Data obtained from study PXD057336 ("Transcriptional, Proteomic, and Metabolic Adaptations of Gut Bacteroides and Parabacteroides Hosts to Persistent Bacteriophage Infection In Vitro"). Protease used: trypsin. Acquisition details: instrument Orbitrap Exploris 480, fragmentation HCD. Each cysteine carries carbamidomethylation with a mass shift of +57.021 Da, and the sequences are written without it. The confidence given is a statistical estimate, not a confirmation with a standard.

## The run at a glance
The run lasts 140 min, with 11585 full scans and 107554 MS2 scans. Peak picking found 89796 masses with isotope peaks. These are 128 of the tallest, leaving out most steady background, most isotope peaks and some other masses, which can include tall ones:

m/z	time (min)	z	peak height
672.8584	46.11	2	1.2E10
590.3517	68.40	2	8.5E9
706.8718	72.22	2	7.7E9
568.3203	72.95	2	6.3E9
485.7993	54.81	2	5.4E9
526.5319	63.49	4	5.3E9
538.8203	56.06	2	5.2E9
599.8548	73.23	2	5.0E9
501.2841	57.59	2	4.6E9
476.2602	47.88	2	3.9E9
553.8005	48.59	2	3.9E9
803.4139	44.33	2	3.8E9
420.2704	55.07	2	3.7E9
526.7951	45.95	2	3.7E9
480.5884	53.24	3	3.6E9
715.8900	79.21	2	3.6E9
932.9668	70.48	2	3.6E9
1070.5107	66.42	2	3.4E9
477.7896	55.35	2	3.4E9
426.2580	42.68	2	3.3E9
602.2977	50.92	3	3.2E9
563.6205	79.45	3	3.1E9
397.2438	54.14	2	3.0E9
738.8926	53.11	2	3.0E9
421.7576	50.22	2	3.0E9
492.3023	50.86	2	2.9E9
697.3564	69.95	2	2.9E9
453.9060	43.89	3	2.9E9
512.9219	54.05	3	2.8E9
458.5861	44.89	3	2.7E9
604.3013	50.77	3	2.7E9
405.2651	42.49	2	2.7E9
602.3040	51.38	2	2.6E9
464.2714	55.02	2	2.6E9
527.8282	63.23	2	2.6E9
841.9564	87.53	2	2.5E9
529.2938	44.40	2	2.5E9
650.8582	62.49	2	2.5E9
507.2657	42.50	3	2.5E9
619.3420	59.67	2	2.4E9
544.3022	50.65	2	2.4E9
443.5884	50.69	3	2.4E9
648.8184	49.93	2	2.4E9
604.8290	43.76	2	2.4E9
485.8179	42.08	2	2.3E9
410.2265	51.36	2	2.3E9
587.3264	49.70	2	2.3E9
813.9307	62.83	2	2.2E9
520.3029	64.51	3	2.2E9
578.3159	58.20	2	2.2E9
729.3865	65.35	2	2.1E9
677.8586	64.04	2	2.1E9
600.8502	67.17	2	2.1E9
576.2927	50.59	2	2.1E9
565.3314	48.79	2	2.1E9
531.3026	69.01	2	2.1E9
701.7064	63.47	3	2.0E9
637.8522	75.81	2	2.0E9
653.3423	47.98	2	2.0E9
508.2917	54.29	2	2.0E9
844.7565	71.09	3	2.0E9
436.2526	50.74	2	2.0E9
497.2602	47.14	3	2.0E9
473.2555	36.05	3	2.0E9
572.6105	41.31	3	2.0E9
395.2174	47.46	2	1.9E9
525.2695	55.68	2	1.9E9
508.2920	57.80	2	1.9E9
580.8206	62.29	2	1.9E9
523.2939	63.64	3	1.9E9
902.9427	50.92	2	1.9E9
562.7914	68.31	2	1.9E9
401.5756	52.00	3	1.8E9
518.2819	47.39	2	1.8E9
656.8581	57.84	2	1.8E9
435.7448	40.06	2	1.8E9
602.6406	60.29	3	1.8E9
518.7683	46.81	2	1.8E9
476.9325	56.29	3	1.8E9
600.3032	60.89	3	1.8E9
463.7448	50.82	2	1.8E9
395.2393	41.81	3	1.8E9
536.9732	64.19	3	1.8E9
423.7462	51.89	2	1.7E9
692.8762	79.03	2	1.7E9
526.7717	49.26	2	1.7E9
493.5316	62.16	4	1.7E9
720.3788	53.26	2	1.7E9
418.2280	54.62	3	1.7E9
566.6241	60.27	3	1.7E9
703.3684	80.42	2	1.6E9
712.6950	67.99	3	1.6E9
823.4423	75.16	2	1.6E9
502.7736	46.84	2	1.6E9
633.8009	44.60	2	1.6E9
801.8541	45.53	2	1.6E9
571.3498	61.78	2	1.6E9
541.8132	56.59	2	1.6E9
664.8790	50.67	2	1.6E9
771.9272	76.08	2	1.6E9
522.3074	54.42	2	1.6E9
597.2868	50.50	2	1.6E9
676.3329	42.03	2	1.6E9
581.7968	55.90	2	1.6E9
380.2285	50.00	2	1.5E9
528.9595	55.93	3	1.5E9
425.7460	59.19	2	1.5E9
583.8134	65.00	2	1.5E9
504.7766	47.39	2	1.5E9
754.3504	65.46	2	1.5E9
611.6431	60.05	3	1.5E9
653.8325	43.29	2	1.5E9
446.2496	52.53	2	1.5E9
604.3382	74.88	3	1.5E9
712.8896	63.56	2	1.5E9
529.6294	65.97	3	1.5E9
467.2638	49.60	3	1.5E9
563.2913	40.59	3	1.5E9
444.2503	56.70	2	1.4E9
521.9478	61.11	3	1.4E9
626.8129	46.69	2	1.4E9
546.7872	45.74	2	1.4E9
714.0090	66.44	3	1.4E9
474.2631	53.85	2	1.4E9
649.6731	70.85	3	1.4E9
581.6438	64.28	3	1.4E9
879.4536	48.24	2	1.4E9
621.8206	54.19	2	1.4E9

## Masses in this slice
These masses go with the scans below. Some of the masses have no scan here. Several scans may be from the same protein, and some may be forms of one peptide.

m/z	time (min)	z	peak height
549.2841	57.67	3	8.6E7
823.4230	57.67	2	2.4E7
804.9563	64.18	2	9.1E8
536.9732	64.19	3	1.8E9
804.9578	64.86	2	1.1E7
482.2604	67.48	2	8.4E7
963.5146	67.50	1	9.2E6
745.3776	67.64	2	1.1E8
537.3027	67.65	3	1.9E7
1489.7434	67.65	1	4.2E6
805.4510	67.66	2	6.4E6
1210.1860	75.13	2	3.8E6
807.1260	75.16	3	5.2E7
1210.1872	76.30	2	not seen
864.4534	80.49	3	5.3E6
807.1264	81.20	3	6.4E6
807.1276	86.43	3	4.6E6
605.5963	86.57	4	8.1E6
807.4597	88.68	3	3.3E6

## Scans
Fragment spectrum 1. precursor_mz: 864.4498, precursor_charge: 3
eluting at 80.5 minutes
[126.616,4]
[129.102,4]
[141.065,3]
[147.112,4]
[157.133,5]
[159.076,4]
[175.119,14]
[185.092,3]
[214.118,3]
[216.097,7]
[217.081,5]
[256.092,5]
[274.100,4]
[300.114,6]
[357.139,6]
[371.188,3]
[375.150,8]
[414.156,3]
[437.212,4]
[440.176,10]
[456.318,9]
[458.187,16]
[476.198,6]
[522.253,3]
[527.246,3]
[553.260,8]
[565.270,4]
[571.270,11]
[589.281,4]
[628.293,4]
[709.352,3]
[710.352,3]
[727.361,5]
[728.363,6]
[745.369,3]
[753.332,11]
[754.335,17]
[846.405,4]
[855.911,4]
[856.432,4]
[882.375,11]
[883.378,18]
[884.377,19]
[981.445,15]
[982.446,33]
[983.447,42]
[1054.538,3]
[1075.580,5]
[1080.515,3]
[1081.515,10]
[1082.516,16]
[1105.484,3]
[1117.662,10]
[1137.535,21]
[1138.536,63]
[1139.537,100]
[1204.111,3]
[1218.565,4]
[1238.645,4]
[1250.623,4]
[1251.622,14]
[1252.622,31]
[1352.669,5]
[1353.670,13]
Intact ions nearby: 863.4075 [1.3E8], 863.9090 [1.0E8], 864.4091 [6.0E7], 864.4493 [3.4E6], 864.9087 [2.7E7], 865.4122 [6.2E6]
Marked peaks: 175.119 y1 | 1251.622 y23-NH3^2+ | 157.133 a2 | 371.188 b4
Candidates, best first: {"ALDALEGFKGDNIDETTGVDIIKR picked at isotope +1": "15%", "ALDALEGFKGDN[Deamidated]IDETTGVDIIKR": "10%", "another sequence or form": "75%"}
From: Chaperonin GroEL (groL, A0A139LU47, Bacteroides intestinalis), if the peptide is right

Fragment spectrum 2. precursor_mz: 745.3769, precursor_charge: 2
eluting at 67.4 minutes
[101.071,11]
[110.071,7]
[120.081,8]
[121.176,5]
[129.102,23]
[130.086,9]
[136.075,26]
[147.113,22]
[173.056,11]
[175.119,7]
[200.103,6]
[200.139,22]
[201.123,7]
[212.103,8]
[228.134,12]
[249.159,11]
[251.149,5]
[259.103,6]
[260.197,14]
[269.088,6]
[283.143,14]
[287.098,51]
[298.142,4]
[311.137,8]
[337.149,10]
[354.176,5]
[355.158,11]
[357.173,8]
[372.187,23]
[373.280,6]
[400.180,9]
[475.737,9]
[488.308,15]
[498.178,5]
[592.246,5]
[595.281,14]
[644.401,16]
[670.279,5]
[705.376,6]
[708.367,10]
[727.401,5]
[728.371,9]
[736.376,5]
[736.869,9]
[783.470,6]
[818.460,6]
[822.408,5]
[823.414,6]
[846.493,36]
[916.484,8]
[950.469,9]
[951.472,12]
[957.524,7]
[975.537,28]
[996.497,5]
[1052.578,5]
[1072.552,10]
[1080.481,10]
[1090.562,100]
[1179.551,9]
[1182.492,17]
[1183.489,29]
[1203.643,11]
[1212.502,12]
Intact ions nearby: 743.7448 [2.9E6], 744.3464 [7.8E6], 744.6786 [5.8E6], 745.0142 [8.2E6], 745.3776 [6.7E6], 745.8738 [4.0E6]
Marked peaks: 1090.562 y10 | 287.098 b3 | 846.493 y8 | 975.537 y9 | 129.102 y1-H2O | 372.187 a4 | 200.139 internal NI-CO | 147.113 y1 | 644.401 y6 | 488.308 y4 | 260.197 y2 | 228.134 internal NI | 173.056 b2 | 1203.643 y11 | 1072.552 y10-H2O | 130.086 y1-NH3 | 400.180 b4 | 957.524 y9-H2O | 259.103 a3 | 373.280 y3 | 269.088 b3-H2O | 498.178 b5-NH3
Candidates, best first: {"GDNIDETTGVDIIK": "90%"}
From: Chaperonin GroEL (groL, A0A139LU47, Bacteroides intestinalis)
Probable second peptide in the scan: HLESQLNQVPNWDYCAEK/3 at m/z 744.34, with 251.149 b2 | 595.281 b5 | 708.367 b6 | 822.408 b7 | 950.469 b8 | 1182.492 y9

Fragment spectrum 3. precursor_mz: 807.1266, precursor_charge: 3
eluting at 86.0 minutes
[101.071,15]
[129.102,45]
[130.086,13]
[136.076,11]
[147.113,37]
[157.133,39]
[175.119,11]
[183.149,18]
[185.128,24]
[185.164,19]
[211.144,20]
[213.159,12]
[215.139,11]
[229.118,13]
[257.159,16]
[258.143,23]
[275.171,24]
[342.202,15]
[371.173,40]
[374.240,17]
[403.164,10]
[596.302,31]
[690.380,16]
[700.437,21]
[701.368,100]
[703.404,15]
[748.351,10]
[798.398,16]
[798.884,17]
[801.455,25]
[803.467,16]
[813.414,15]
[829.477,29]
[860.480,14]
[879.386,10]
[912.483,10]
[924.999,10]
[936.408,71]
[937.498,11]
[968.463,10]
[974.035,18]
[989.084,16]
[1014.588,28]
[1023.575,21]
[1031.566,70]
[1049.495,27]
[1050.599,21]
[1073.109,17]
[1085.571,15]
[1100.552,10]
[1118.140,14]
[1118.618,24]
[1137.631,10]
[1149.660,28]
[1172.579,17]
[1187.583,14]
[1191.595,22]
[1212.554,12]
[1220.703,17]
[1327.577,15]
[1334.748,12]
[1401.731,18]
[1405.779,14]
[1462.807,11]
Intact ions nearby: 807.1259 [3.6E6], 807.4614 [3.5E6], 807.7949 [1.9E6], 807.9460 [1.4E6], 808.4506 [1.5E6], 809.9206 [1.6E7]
Marked peaks: 129.102 y1-H2O | 157.133 a2 | 147.113 y1 | 829.477 y8 | 1149.660 b10 | 1014.588 y10 | 801.455 precursor-NH3^3+ | 185.128 b2 | 275.171 y2 | 258.143 y2-NH3 | 1050.599 b9 | 700.437 y7 | 1023.575 b20^2+ | 974.035 b19^2+ | 374.240 y3 | 1220.703 b11 | 1073.109 b21^2+ | 989.084 y19^2+ | 257.159 y2-H2O | 703.404 b13^2+ | 342.202 y7-NH3^2+ | 101.071 immonium Q | 860.480 b16^2+ | 1405.779 b13 | 1118.140 y21^2+ | 130.086 y1-NH3 | 1334.748 b12 | 937.498 b8 | 1462.807 b14
Candidates, best first: {"AIEEPLRQIVANAGKEGAVVVQK": "99%"}
From: Chaperonin GroEL (groL, A0A139LU47, Bacteroides intestinalis)

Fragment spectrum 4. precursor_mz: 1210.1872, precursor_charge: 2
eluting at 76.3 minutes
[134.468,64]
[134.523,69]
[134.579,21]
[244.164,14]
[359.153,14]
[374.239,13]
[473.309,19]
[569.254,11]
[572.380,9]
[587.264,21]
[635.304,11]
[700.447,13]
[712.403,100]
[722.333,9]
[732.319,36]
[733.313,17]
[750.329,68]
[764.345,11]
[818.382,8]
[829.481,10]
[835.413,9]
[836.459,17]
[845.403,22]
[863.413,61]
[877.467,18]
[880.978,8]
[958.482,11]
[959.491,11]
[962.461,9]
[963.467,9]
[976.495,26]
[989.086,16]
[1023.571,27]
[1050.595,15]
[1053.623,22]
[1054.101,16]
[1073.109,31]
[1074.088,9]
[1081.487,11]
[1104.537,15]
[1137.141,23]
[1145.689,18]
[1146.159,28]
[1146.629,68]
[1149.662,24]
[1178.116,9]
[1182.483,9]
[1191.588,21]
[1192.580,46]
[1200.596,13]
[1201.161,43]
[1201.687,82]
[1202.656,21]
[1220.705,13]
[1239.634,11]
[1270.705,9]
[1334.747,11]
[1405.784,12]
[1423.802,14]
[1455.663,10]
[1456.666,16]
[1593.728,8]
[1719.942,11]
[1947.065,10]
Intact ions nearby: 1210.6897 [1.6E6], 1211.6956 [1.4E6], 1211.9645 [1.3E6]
Same neutral mass as scan 3, in a different charge state, but 10 min earlier. The peaks in common include that scan's b12, b13, b20^2+, b21^2+, y3, y7, y8 and y19^2+.
Marked peaks: 1201.687 precursor-NH3^2+ | 1073.109 b21^2+ | 1023.571 b20^2+ | 1149.662 b10 | 1137.141 b22^2+ | 473.309 y4 | 989.086 y19^2+ | 1050.595 b9 | 700.447 y7 | 374.239 y3 | 1220.705 b11 | 1405.784 b13 | 1334.747 b12 | 1719.942 b16 | 1947.065 b19 | 829.481 y8 | 1270.705 y13 | 572.380 y5
Candidates, best first: {"AIEEPLRQIVANAGKEGAVVVQK": "99%"}
From: Chaperonin GroEL (groL, A0A139LU47, Bacteroides intestinalis)

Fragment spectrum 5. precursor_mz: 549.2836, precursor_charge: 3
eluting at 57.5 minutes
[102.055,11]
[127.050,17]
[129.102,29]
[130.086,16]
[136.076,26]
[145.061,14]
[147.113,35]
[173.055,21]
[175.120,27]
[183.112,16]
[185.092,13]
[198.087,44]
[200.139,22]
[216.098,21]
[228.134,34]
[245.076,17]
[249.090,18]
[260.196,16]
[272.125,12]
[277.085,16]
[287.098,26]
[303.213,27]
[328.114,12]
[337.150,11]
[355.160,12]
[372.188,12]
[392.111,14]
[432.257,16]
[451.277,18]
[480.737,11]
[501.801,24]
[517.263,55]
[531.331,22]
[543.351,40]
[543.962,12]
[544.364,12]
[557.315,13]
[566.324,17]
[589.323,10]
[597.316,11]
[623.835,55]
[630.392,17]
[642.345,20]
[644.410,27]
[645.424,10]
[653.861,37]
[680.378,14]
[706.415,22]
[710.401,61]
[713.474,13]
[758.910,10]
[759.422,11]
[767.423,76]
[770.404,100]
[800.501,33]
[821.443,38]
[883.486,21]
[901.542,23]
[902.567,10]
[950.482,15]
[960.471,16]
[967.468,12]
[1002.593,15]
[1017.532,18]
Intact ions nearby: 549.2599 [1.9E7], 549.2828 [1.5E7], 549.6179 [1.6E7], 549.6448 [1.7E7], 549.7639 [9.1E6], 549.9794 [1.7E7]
Relative to scan 2, this peptide measures about 156.09 Da heavier. Recurring here: that scan's b2 and b3. Moved by the same mass: that scan's y4 to 644.410 (y5 here), y6 to 800.501 (y7 here), y8 to 1002.593 (y9 here).
Marked peaks: 623.835 y11^2+ | 800.501 y7 | 303.213 y2 | 644.410 y5 | 175.120 y1 | 287.098 b3 | 501.801 y9^2+ | 901.542 y8 | 200.139 y3-NH3^2+ | 173.055 b2 | 451.277 y8^2+ | 566.324 y10^2+ | 1002.593 y9 | 145.061 a2 | 680.378 y12^2+ | 557.315 y10-H2O^2+ | 272.125 internal GVD | 102.055 immonium E
Candidates, best first: {"GDNIDETTGVDIIKR": "99%"}
From: Chaperonin GroEL (groL, A0A139LU47, Bacteroides intestinalis)
Probable second peptide in the scan: M[Oxidation]EDYPSVLK/2 at m/z 549.26, with 147.113 y1 | 260.196 y2 | 277.085 b2 | 392.111 b3 | 543.351 y5 | 706.415 y6 | 821.443 y7 | 950.482 y8

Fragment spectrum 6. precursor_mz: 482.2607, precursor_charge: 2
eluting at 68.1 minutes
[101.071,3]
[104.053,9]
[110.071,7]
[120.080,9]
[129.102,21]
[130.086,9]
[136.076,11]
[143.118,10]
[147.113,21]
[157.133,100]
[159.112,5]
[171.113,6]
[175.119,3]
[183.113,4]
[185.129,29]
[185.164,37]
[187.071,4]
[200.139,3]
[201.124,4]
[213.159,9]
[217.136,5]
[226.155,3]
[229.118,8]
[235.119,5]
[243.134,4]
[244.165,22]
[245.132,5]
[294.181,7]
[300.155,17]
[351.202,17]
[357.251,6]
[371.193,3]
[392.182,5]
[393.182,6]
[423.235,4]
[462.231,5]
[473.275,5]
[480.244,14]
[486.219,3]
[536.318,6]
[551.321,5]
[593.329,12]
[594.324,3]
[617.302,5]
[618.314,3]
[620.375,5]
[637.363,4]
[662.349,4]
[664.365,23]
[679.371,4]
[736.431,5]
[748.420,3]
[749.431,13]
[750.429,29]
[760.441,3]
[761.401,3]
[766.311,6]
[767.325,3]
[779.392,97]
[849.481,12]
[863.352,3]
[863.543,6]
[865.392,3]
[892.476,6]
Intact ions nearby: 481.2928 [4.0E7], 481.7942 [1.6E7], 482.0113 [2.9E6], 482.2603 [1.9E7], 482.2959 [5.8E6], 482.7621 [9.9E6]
Marked peaks: 157.133 a2 | 779.392 y7 | 185.129 b2 | 664.365 y6 | 147.113 y1 | 129.102 y1-H2O | 351.202 y3 | 300.155 b3 | 480.244 y4 | 593.329 y5 | 120.080 immonium F | 130.086 y1-NH3 | 229.118 internal LD | 294.181 y2 | 892.476 y8 | 462.231 y4-H2O | 187.071 internal DA | 201.124 internal LD-CO | 243.134 internal LE | 371.193 b4
Candidates, best first: {"ALDALEGFK": "99%"}
From: Chaperonin GroEL (groL, A0A139LU47, Bacteroides intestinalis)

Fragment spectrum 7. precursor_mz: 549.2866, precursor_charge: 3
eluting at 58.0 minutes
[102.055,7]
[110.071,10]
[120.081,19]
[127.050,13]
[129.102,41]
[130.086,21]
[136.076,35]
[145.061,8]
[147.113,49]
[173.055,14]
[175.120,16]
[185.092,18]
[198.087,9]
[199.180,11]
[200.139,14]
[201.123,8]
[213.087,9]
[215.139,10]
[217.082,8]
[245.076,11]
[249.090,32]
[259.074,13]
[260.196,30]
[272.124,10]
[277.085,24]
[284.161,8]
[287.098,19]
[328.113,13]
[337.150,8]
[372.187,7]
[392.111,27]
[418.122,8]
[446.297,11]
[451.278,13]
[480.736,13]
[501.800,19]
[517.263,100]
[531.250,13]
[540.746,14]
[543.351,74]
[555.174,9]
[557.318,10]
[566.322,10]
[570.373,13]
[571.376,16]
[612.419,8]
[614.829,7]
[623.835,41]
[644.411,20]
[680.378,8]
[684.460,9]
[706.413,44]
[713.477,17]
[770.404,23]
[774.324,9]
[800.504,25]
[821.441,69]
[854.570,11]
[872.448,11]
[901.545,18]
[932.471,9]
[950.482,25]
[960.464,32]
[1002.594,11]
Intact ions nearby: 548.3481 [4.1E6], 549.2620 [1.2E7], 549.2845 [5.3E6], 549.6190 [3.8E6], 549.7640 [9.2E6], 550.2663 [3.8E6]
Same precursor as scan 5 and at about the same time. Shared peaks include scan 5's y7, y8, y8^2+, y9, y9^2+, y10^2+, y11^2+ and y12^2+.
Marked peaks: 623.835 y11^2+ | 800.504 y7 | 644.411 y5 | 287.098 b3 | 501.800 y9^2+ | 901.545 y8 | 175.120 y1 | 173.055 b2 | 200.139 y3-NH3^2+ | 451.278 y8^2+ | 1002.594 y9 | 566.322 y10^2+ | 557.318 y10-H2O^2+ | 272.124 internal GVD | 680.378 y12^2+ | 145.061 a2 | 614.829 y11-H2O^2+ | 102.055 immonium E
Candidates, best first: {"GDNIDETTGVDIIKR": "99%"}
From: Chaperonin GroEL (groL, A0A139LU47, Bacteroides intestinalis)
Probable second peptide in the scan: M[Oxidation]EDYPSVLK/2 at m/z 549.26, with 147.113 y1 | 260.196 y2 | 277.085 b2 | 392.111 b3 | 446.297 y4 | 543.351 y5 | 555.174 b4 | 706.413 y6 | 821.441 y7 | 950.482 y8

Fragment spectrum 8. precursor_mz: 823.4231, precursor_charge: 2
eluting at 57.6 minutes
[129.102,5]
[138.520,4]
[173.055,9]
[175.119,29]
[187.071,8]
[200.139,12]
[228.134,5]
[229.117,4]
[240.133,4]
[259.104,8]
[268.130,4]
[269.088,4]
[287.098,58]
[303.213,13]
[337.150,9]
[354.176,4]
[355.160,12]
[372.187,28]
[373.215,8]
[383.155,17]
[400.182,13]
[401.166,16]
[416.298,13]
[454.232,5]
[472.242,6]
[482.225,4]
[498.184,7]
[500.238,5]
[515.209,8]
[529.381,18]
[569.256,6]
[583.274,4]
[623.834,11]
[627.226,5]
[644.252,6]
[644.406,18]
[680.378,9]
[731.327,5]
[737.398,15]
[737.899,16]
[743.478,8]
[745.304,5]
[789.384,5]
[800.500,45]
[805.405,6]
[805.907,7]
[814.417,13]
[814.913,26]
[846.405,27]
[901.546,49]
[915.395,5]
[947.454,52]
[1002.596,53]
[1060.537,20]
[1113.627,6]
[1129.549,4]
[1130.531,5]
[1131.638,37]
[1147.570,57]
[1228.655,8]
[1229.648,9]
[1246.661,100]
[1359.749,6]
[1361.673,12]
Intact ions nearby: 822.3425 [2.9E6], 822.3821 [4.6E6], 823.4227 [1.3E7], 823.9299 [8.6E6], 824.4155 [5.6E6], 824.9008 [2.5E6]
The same neutral mass as scan 5, at another charge and at about the same time. Shared peaks include scan 5's y1, y2, y5, y7, y8, y9, y11^2+ and y12^2+.
Marked peaks: 1246.661 y11 | 287.098 b3 | 1002.596 y9 | 901.546 y8 | 800.500 y7 | 1131.638 y10 | 175.119 y1 | 372.187 a4 | 814.913 precursor-NH3^2+ | 529.381 y4 | 644.406 y5 | 383.155 b4-NH3 | 737.899 y13^2+ 13C | 737.398 y13^2+ | 400.182 b4 | 814.417 precursor-H2O^2+ | 303.213 y2 | 416.298 y3 | 200.139 internal NI-CO | 623.834 y11^2+ | 1229.648 y11-H2O 13C | 173.055 b2 | 680.378 y12^2+ | 1228.655 y11-H2O | 515.209 b5 | 743.478 y6 | 259.104 a3 | 498.184 b5-NH3 | 644.252 b6 | 1359.749 y12 | 1113.627 y10-H2O | 228.134 internal NI | 745.304 b7 | 627.226 b6-NH3 | 269.088 b3-H2O | 229.117 internal ID
Candidates, best first: {"GDNIDETTGVDIIKR": "99%"}
From: Chaperonin GroEL (groL, A0A139LU47, Bacteroides intestinalis)
Probable second peptide in the scan: EGVDVSITGNSTNPTR/2 at m/z 823.90, with 187.071 b2 | 401.166 b4 | 500.238 b5 | 789.384 y7 | 846.405 y8 | 947.454 y9 | 1060.537 y10 | 1147.570 y11 | 1361.673 y13

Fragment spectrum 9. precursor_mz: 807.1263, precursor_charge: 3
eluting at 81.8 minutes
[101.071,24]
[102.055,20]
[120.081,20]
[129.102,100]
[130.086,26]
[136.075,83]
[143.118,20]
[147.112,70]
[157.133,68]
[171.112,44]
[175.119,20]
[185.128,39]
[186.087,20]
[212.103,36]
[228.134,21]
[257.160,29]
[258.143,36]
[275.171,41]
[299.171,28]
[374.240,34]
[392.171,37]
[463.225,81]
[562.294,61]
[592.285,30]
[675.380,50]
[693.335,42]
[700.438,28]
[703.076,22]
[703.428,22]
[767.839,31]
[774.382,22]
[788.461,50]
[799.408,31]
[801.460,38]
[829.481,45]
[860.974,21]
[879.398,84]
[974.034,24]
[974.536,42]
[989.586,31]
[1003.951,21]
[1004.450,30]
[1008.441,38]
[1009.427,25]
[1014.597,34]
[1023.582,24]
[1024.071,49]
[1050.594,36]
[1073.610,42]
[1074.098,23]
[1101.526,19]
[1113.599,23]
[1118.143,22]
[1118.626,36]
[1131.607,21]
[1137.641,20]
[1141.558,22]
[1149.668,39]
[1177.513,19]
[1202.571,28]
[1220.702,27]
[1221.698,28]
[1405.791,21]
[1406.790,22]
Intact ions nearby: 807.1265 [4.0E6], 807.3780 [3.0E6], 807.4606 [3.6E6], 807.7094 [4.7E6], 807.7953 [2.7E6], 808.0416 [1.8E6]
Same precursor as scan 3, but 4 min earlier. The peaks in common include scan 3's b20^2+, y1, y2, y3, y7, y8, y10 and y21^2+.
Marked peaks: 129.102 y1-H2O | 147.112 y1 | 157.133 a2 | 829.481 y8 | 974.536 b19^2+ 13C | 275.171 y2 | 185.128 b2 | 1149.668 b10 | 801.460 precursor-NH3^3+ | 258.143 y2-NH3 | 1050.594 b9 | 1014.597 y10 | 374.240 y3 | 257.160 y2-H2O | 700.438 y7 | 1221.698 b11 13C | 1220.702 b11 | 130.086 y1-NH3 | 101.071 immonium Q | 974.034 b19^2+ | 1023.582 b20^2+ | 1406.790 b13 13C | 1118.143 y21^2+ | 228.134 internal GAV | 1405.791 b13 | 102.055 immonium E
Candidates, best first: {"AIEEPLRQIVANAGKEGAVVVQK": "99%"}
From: Chaperonin GroEL (groL, A0A139LU47, Bacteroides intestinalis)
Probable second peptide in the scan: AVLPNPQDLGENYEGETSIGCR/3 at m/z 807.04, with 171.112 b2 | 175.119 y1 | 392.171 y3 | 592.285 y5 | 693.335 y6 | 879.398 y8 | 1008.441 y9

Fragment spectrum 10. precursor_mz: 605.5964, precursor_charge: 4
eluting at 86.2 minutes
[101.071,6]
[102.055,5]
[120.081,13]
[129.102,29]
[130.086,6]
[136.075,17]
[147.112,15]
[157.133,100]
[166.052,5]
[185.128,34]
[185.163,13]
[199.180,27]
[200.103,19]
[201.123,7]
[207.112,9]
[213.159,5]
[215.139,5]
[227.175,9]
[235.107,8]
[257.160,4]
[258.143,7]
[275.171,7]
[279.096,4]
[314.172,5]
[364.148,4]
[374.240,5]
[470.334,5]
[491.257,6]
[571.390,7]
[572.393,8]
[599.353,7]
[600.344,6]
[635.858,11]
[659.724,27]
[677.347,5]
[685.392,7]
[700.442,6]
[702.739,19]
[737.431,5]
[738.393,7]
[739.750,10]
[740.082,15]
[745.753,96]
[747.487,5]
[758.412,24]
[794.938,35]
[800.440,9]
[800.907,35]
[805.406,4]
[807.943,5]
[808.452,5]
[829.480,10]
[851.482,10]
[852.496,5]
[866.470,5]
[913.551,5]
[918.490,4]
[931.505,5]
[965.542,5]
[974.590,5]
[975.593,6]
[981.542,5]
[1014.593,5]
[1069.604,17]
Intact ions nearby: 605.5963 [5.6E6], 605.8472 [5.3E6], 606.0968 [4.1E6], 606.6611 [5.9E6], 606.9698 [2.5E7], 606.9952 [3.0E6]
The same neutral mass as scan 9, at another charge, but 4 min later. Shared peaks include that scan's b2, y1, y2, y3, y8 and y10.
Marked peaks: 157.133 a2 | 745.753 y21^3+ | 185.128 b2 | 129.102 y1-H2O | 659.724 y19^3+ | 702.739 y20^3+ | 147.112 y1 | 185.163 internal IV-CO | 635.858 y13^2+ | 829.480 y8 | 685.392 y14^2+ | 275.171 y2 | 258.143 y2-NH3 | 101.071 immonium Q | 600.344 y12^2+ | 130.086 y1-NH3 | 1014.593 y10 | 102.055 immonium E | 374.240 y3 | 213.159 internal IV | 314.172 b3 | 257.160 y2-H2O
Candidates, best first: {"AIEEPLRQIVANAGKEGAVVVQK": "99%"}
From: Chaperonin GroEL (groL, A0A139LU47, Bacteroides intestinalis)

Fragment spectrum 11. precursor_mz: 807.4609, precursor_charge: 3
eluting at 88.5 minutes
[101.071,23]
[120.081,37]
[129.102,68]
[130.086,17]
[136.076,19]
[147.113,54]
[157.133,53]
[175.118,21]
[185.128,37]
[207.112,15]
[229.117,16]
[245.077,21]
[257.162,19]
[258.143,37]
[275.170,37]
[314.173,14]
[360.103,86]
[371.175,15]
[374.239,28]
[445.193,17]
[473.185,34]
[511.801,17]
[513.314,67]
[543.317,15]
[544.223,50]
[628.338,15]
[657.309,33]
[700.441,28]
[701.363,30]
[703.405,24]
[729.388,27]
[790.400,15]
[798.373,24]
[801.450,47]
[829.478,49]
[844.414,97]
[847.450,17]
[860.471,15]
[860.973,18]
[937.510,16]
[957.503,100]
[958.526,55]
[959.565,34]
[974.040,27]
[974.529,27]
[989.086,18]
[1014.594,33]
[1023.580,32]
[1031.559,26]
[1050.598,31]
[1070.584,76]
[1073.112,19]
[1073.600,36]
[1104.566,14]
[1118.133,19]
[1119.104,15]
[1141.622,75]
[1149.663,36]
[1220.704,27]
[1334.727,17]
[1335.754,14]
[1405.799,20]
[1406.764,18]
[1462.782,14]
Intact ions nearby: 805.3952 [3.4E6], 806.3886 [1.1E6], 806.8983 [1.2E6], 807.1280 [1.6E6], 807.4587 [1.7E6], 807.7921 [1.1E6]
Marked peaks: 129.102 y1-H2O | 147.113 y1 | 157.133 a2 | 829.478 y8 | 801.450 precursor-NH3^3+ | 185.128 b2 | 275.170 y2 | 258.143 y2-NH3 | 1149.663 b10 | 1014.594 y10 | 1023.580 b20^2+ | 1050.598 b9 | 374.239 y3 | 700.441 y7 | 974.040 b19^2+ | 1220.704 b11 | 703.405 b13^2+ | 101.071 immonium Q | 1405.799 b13 | 257.162 y2-H2O | 1118.133 y21^2+ | 1073.112 b21^2+ | 989.086 y19^2+ | 860.973 b16^2+ 13C | 130.086 y1-NH3 | 1334.727 b12 | 937.510 b8 | 860.471 b16^2+ | 543.317 y11^2+ | 1462.782 b14 | 314.173 b3
Candidates, best first: {"AIEEPLRQIVANAGKEGAVVVQK picked at isotope +1": "90%"}
From: Chaperonin GroEL (groL, A0A139LU47, Bacteroides intestinalis)
Probable second peptide in the scan: DEDIALLDTDPAAVR/2 at m/z 807.40, with 175.118 y1 | 245.077 b2 | 360.103 b3 | 473.185 b4 | 513.314 y5 | 544.223 b5 | 628.338 y6 | 657.309 b6 | 729.388 y7 | 844.414 y8 | 957.503 y9 | 1070.584 y10 | 1141.622 y11

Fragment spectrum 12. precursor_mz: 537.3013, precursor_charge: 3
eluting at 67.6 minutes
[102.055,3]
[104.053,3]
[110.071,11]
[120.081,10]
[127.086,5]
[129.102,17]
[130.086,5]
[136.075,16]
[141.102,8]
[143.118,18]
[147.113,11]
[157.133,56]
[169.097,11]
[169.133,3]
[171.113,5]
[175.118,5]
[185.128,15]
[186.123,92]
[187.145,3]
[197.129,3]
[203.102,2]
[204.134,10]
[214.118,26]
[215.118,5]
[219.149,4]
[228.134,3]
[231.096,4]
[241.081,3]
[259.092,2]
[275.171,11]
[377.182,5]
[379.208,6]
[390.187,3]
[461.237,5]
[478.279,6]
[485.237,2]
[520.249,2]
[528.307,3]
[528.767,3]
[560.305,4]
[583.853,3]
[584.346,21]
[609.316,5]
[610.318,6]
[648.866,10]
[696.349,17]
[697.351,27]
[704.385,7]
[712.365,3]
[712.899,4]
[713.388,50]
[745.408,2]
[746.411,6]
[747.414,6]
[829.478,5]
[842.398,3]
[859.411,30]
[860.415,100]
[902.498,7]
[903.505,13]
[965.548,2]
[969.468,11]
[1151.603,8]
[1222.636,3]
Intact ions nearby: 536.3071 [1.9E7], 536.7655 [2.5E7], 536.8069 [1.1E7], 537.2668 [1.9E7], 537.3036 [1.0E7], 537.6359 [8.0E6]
Marked peaks: 186.123 y2-H2O | 157.133 a2 | 713.388 y13^2+ | 584.346 y11^2+ | 129.102 y1-H2O | 185.128 b2 | 275.171 y3 | 147.113 y1 | 648.866 y12^2+ | 204.134 y2 | 704.385 y13-H2O^2+ | 461.237 b8-NH3^2+ | 130.086 y1-NH3 | 102.055 immonium E
Candidates, best first: {"AIEEPLREIVANAGK": "90%"}
From: Chaperonin GroEL (groL, A0A139LU47, Bacteroides intestinalis) (or a close relative)
Probable second peptide in the scan: NVYSMVGFR/2 at m/z 536.76, with 175.118 y1 | 214.118 b2 | 377.182 b3 | 379.208 y3 | 478.279 y4 | 609.316 y5 | 696.349 y6 | 859.411 y7

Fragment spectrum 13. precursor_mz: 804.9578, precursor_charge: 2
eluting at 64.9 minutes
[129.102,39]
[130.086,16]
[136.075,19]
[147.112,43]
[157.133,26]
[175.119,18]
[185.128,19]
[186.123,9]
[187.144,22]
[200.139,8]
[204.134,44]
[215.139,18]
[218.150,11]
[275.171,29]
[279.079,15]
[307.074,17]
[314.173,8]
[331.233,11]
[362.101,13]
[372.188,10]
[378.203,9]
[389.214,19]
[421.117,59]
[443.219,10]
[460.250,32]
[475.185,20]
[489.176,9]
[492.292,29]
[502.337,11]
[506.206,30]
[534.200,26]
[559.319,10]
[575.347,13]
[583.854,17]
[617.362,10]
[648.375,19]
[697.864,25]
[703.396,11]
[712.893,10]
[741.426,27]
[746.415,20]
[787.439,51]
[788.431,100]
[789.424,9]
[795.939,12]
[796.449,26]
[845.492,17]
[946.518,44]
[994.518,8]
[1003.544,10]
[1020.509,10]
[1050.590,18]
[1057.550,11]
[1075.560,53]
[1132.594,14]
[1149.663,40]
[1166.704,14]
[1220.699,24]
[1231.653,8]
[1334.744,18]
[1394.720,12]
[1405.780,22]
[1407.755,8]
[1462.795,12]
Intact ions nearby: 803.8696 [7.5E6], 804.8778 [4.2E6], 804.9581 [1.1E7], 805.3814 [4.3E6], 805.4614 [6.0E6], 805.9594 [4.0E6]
Relative to scan 10, the neutral mass is about 810.46 Da lighter. The peaks in common include scan 10's b2, b3 and y1. Moved by the same mass: that scan's y10 to 204.134 (y2 here).
Marked peaks: 204.134 y2 | 147.112 y1 | 1149.663 b10 | 129.102 y1-H2O | 460.250 y5 | 275.171 y3 | 157.133 a2 | 796.449 precursor-NH3^2+ | 1220.699 b11 | 1405.780 b13 | 185.128 b2 | 389.214 y4 | 648.375 y12^2+ | 1334.744 b12 | 1050.590 b9 | 583.854 y11^2+ | 130.086 y1-NH3 | 1166.704 y11 | 575.347 y11-NH3^2+ | 1462.795 b14 | 795.939 precursor-H2O^2+ | 703.396 b13^2+ | 712.893 y13^2+ | 443.219 b4 | 559.319 y6 | 372.188 y4-NH3 | 186.123 y2-H2O | 314.173 b3 | 1407.755 y13-NH3
Candidates, best first: {"AIEEPLRQIVANAGK": "99%"}
From: Chaperonin GroEL (groL, A0A139LU47, Bacteroides intestinalis)

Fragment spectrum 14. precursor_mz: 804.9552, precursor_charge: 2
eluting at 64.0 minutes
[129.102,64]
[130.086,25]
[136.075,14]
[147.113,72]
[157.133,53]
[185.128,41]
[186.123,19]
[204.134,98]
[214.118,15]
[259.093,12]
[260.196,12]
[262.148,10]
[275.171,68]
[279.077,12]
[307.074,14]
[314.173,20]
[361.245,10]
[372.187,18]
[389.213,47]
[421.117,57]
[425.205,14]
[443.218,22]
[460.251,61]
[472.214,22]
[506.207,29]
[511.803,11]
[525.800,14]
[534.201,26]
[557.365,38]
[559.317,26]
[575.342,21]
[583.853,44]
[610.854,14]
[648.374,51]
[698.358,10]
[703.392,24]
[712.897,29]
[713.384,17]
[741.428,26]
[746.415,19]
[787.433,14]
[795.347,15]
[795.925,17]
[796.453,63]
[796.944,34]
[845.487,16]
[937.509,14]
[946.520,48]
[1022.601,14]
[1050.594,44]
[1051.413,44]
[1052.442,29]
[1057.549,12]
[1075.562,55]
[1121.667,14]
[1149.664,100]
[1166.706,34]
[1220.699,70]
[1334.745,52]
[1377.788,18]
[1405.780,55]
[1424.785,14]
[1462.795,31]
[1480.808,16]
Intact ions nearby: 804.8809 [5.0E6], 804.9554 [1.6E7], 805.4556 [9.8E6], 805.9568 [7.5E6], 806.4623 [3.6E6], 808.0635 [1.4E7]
Same precursor as scan 13. Recurring here: that scan's y3, y4, y5, y6, y11, y11^2+, y12^2+ and y13^2+.
Marked peaks: 1149.664 b10 | 204.134 y2 | 147.113 y1 | 1220.699 b11 | 275.171 y3 | 129.102 y1-H2O | 460.251 y5 | 1405.780 b13 | 157.133 a2 | 1334.745 b12 | 648.374 y12^2+ | 389.213 y4 | 583.853 y11^2+ | 1050.594 b9 | 185.128 b2 | 1166.706 y11 | 1462.795 b14 | 712.897 y13^2+ | 559.317 y6 | 130.086 y1-NH3 | 703.392 b13^2+ | 314.173 b3 | 186.123 y2-H2O | 372.187 y4-NH3 | 1377.788 a13 | 1121.667 a10 | 425.205 b4-H2O | 1424.785 y13 | 525.800 b9^2+ | 937.509 b8 | 610.854 b11^2+ | 1022.601 a9 | 259.093 internal EE
Candidates, best first: {"AIEEPLRQIVANAGK": "99%"}
From: Chaperonin GroEL (groL, A0A139LU47, Bacteroides intestinalis)

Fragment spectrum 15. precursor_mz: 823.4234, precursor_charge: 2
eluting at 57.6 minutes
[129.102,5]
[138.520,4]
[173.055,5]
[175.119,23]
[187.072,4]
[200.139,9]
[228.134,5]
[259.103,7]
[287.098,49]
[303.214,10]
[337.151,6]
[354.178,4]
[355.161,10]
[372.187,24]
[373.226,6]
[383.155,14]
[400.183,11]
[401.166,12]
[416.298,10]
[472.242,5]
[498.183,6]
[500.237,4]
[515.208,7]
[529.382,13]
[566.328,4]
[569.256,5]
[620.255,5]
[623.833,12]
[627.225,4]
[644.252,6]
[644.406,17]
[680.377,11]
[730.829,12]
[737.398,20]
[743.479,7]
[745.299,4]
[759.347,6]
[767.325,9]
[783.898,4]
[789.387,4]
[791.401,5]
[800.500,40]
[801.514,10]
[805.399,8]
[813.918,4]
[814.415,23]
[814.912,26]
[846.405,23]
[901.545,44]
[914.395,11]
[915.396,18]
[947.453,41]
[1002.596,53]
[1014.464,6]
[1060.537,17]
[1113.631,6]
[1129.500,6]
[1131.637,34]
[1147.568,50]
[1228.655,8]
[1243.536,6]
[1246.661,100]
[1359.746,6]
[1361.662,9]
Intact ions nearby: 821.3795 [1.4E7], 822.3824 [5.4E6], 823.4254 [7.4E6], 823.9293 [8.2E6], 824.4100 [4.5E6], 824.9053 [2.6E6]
Same precursor as scan 8 and at about the same time. Shared peaks include scan 8's y8, y9, y10, y11, y11^2+, y12, y12^2+ and y13^2+.
Marked peaks: 1246.661 y11 | 1002.596 y9 | 287.098 b3 | 901.545 y8 | 800.500 y7 | 1131.637 y10 | 814.912 precursor-NH3^2+ | 372.187 a4 | 175.119 y1 | 814.415 precursor-H2O^2+ | 737.398 y13^2+ | 644.406 y5 | 383.155 b4-NH3 | 529.382 y4 | 623.833 y11^2+ | 400.183 b4 | 680.377 y12^2+ | 416.298 y3 | 303.214 y2 | 200.139 internal NI-CO | 1228.655 y11-H2O | 743.479 y6 | 515.208 b5 | 259.103 a3 | 644.252 b6 | 498.183 b5-NH3 | 1359.746 y12 | 1113.631 y10-H2O | 173.055 b2 | 228.134 internal NI | 745.299 b7 | 627.225 b6-NH3
Candidates, best first: {"GDNIDETTGVDIIKR": "99%"}
From: Chaperonin GroEL (groL, A0A139LU47, Bacteroides intestinalis)
Probable second peptide in the scan: EGVDVSITGNSTNPTR/2 at m/z 823.90, with 187.072 b2 | 401.166 b4 | 500.237 b5 | 789.387 y7 | 846.405 y8 | 947.453 y9 | 1060.537 y10 | 1147.568 y11 | 1361.662 y13

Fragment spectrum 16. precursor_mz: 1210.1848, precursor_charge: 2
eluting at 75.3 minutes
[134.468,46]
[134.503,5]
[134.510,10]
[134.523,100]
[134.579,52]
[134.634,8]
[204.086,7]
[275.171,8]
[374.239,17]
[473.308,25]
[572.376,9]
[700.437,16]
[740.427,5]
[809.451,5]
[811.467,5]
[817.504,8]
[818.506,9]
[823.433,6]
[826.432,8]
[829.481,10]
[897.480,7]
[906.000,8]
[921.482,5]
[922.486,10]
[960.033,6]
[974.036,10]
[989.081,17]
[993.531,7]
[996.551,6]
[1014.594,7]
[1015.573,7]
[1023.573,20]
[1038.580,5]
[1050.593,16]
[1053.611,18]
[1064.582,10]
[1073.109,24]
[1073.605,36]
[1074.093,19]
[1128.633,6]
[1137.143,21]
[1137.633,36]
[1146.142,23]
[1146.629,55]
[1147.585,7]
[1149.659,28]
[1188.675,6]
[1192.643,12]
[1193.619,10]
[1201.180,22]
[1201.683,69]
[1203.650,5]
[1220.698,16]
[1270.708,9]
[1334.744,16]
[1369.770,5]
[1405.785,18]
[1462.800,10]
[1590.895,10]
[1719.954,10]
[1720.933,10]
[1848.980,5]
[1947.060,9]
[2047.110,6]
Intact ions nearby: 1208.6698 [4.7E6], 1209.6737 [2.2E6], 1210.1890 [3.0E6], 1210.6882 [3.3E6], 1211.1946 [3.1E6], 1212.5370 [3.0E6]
Same neutral mass as scan 10, at another charge, but 11 min earlier. The peaks in common include that scan's y2, y3, y8 and y10.
Marked peaks: 1201.683 precursor-NH3^2+ | 1073.605 b21^2+ 13C | 1149.659 b10 | 473.308 y4 | 1073.109 b21^2+ | 1201.180 precursor-H2O^2+ | 1137.143 b22^2+ | 1023.573 b20^2+ | 1405.785 b13 | 1053.611 y20^2+ | 989.081 y19^2+ | 374.239 y3 | 1220.698 b11 | 1334.744 b12 | 700.437 y7 | 1050.593 b9 | 1719.954 b16 | 974.036 b19^2+ | 1064.582 b21-NH3^2+ | 1462.800 b14 | 829.481 y8 | 1590.895 b15 | 1270.708 y13 | 1947.060 b19 | 572.376 y5 | 275.171 y2 | 1014.594 y10 | 1128.633 b22-NH3^2+ | 809.451 b7 | 811.467 y8-H2O | 1369.770 y14
Candidates, best first: {"AIEEPLRQIVANAGKEGAVVVQK": "99%"}
From: Chaperonin GroEL (groL, A0A139LU47, Bacteroides intestinalis)

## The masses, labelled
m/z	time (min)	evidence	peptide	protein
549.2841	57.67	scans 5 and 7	GDNIDETTGVDIIKR	groL
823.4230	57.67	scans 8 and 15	GDNIDETTGVDIIKR	groL
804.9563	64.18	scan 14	AIEEPLRQIVANAGK	groL
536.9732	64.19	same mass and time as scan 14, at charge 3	AIEEPLRQIVANAGK	groL
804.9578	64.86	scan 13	AIEEPLRQIVANAGK	groL
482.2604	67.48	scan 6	ALDALEGFK	groL
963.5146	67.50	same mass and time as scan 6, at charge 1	ALDALEGFK	groL
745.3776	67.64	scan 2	GDNIDETTGVDIIK	groL
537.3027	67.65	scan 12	AIEEPLREIVANAGK	groL (or a close relative)
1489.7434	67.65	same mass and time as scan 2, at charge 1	GDNIDETTGVDIIK	groL
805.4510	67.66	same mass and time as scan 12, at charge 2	AIEEPLREIVANAGK	groL (or a close relative)
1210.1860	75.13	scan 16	AIEEPLRQIVANAGKEGAVVVQK	groL
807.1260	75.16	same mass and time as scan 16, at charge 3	AIEEPLRQIVANAGKEGAVVVQK	groL
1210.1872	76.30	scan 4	AIEEPLRQIVANAGKEGAVVVQK	groL
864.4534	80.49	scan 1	ALDALEGFKGDNIDETTGVDIIKR picked at isotope +1 (only a guess)	groL, if the peptide is right
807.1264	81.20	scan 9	AIEEPLRQIVANAGKEGAVVVQK	groL
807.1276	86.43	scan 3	AIEEPLRQIVANAGKEGAVVVQK	groL
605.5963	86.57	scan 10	AIEEPLRQIVANAGKEGAVVVQK	groL
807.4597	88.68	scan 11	AIEEPLRQIVANAGKEGAVVVQK picked at isotope +1	groL

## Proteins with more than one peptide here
- Scans 2, 3, 4, 5, 6, 7, 8, 9, 10, 11, 12, 13, 14, 15 and 16: 6 peptides of Chaperonin GroEL (groL, A0A139LU47, Bacteroides intestinalis). These scans cover residues 422-468 of its 545 residues. 1 of the peptides could also come from a close relative. Scan 1 may belong here too.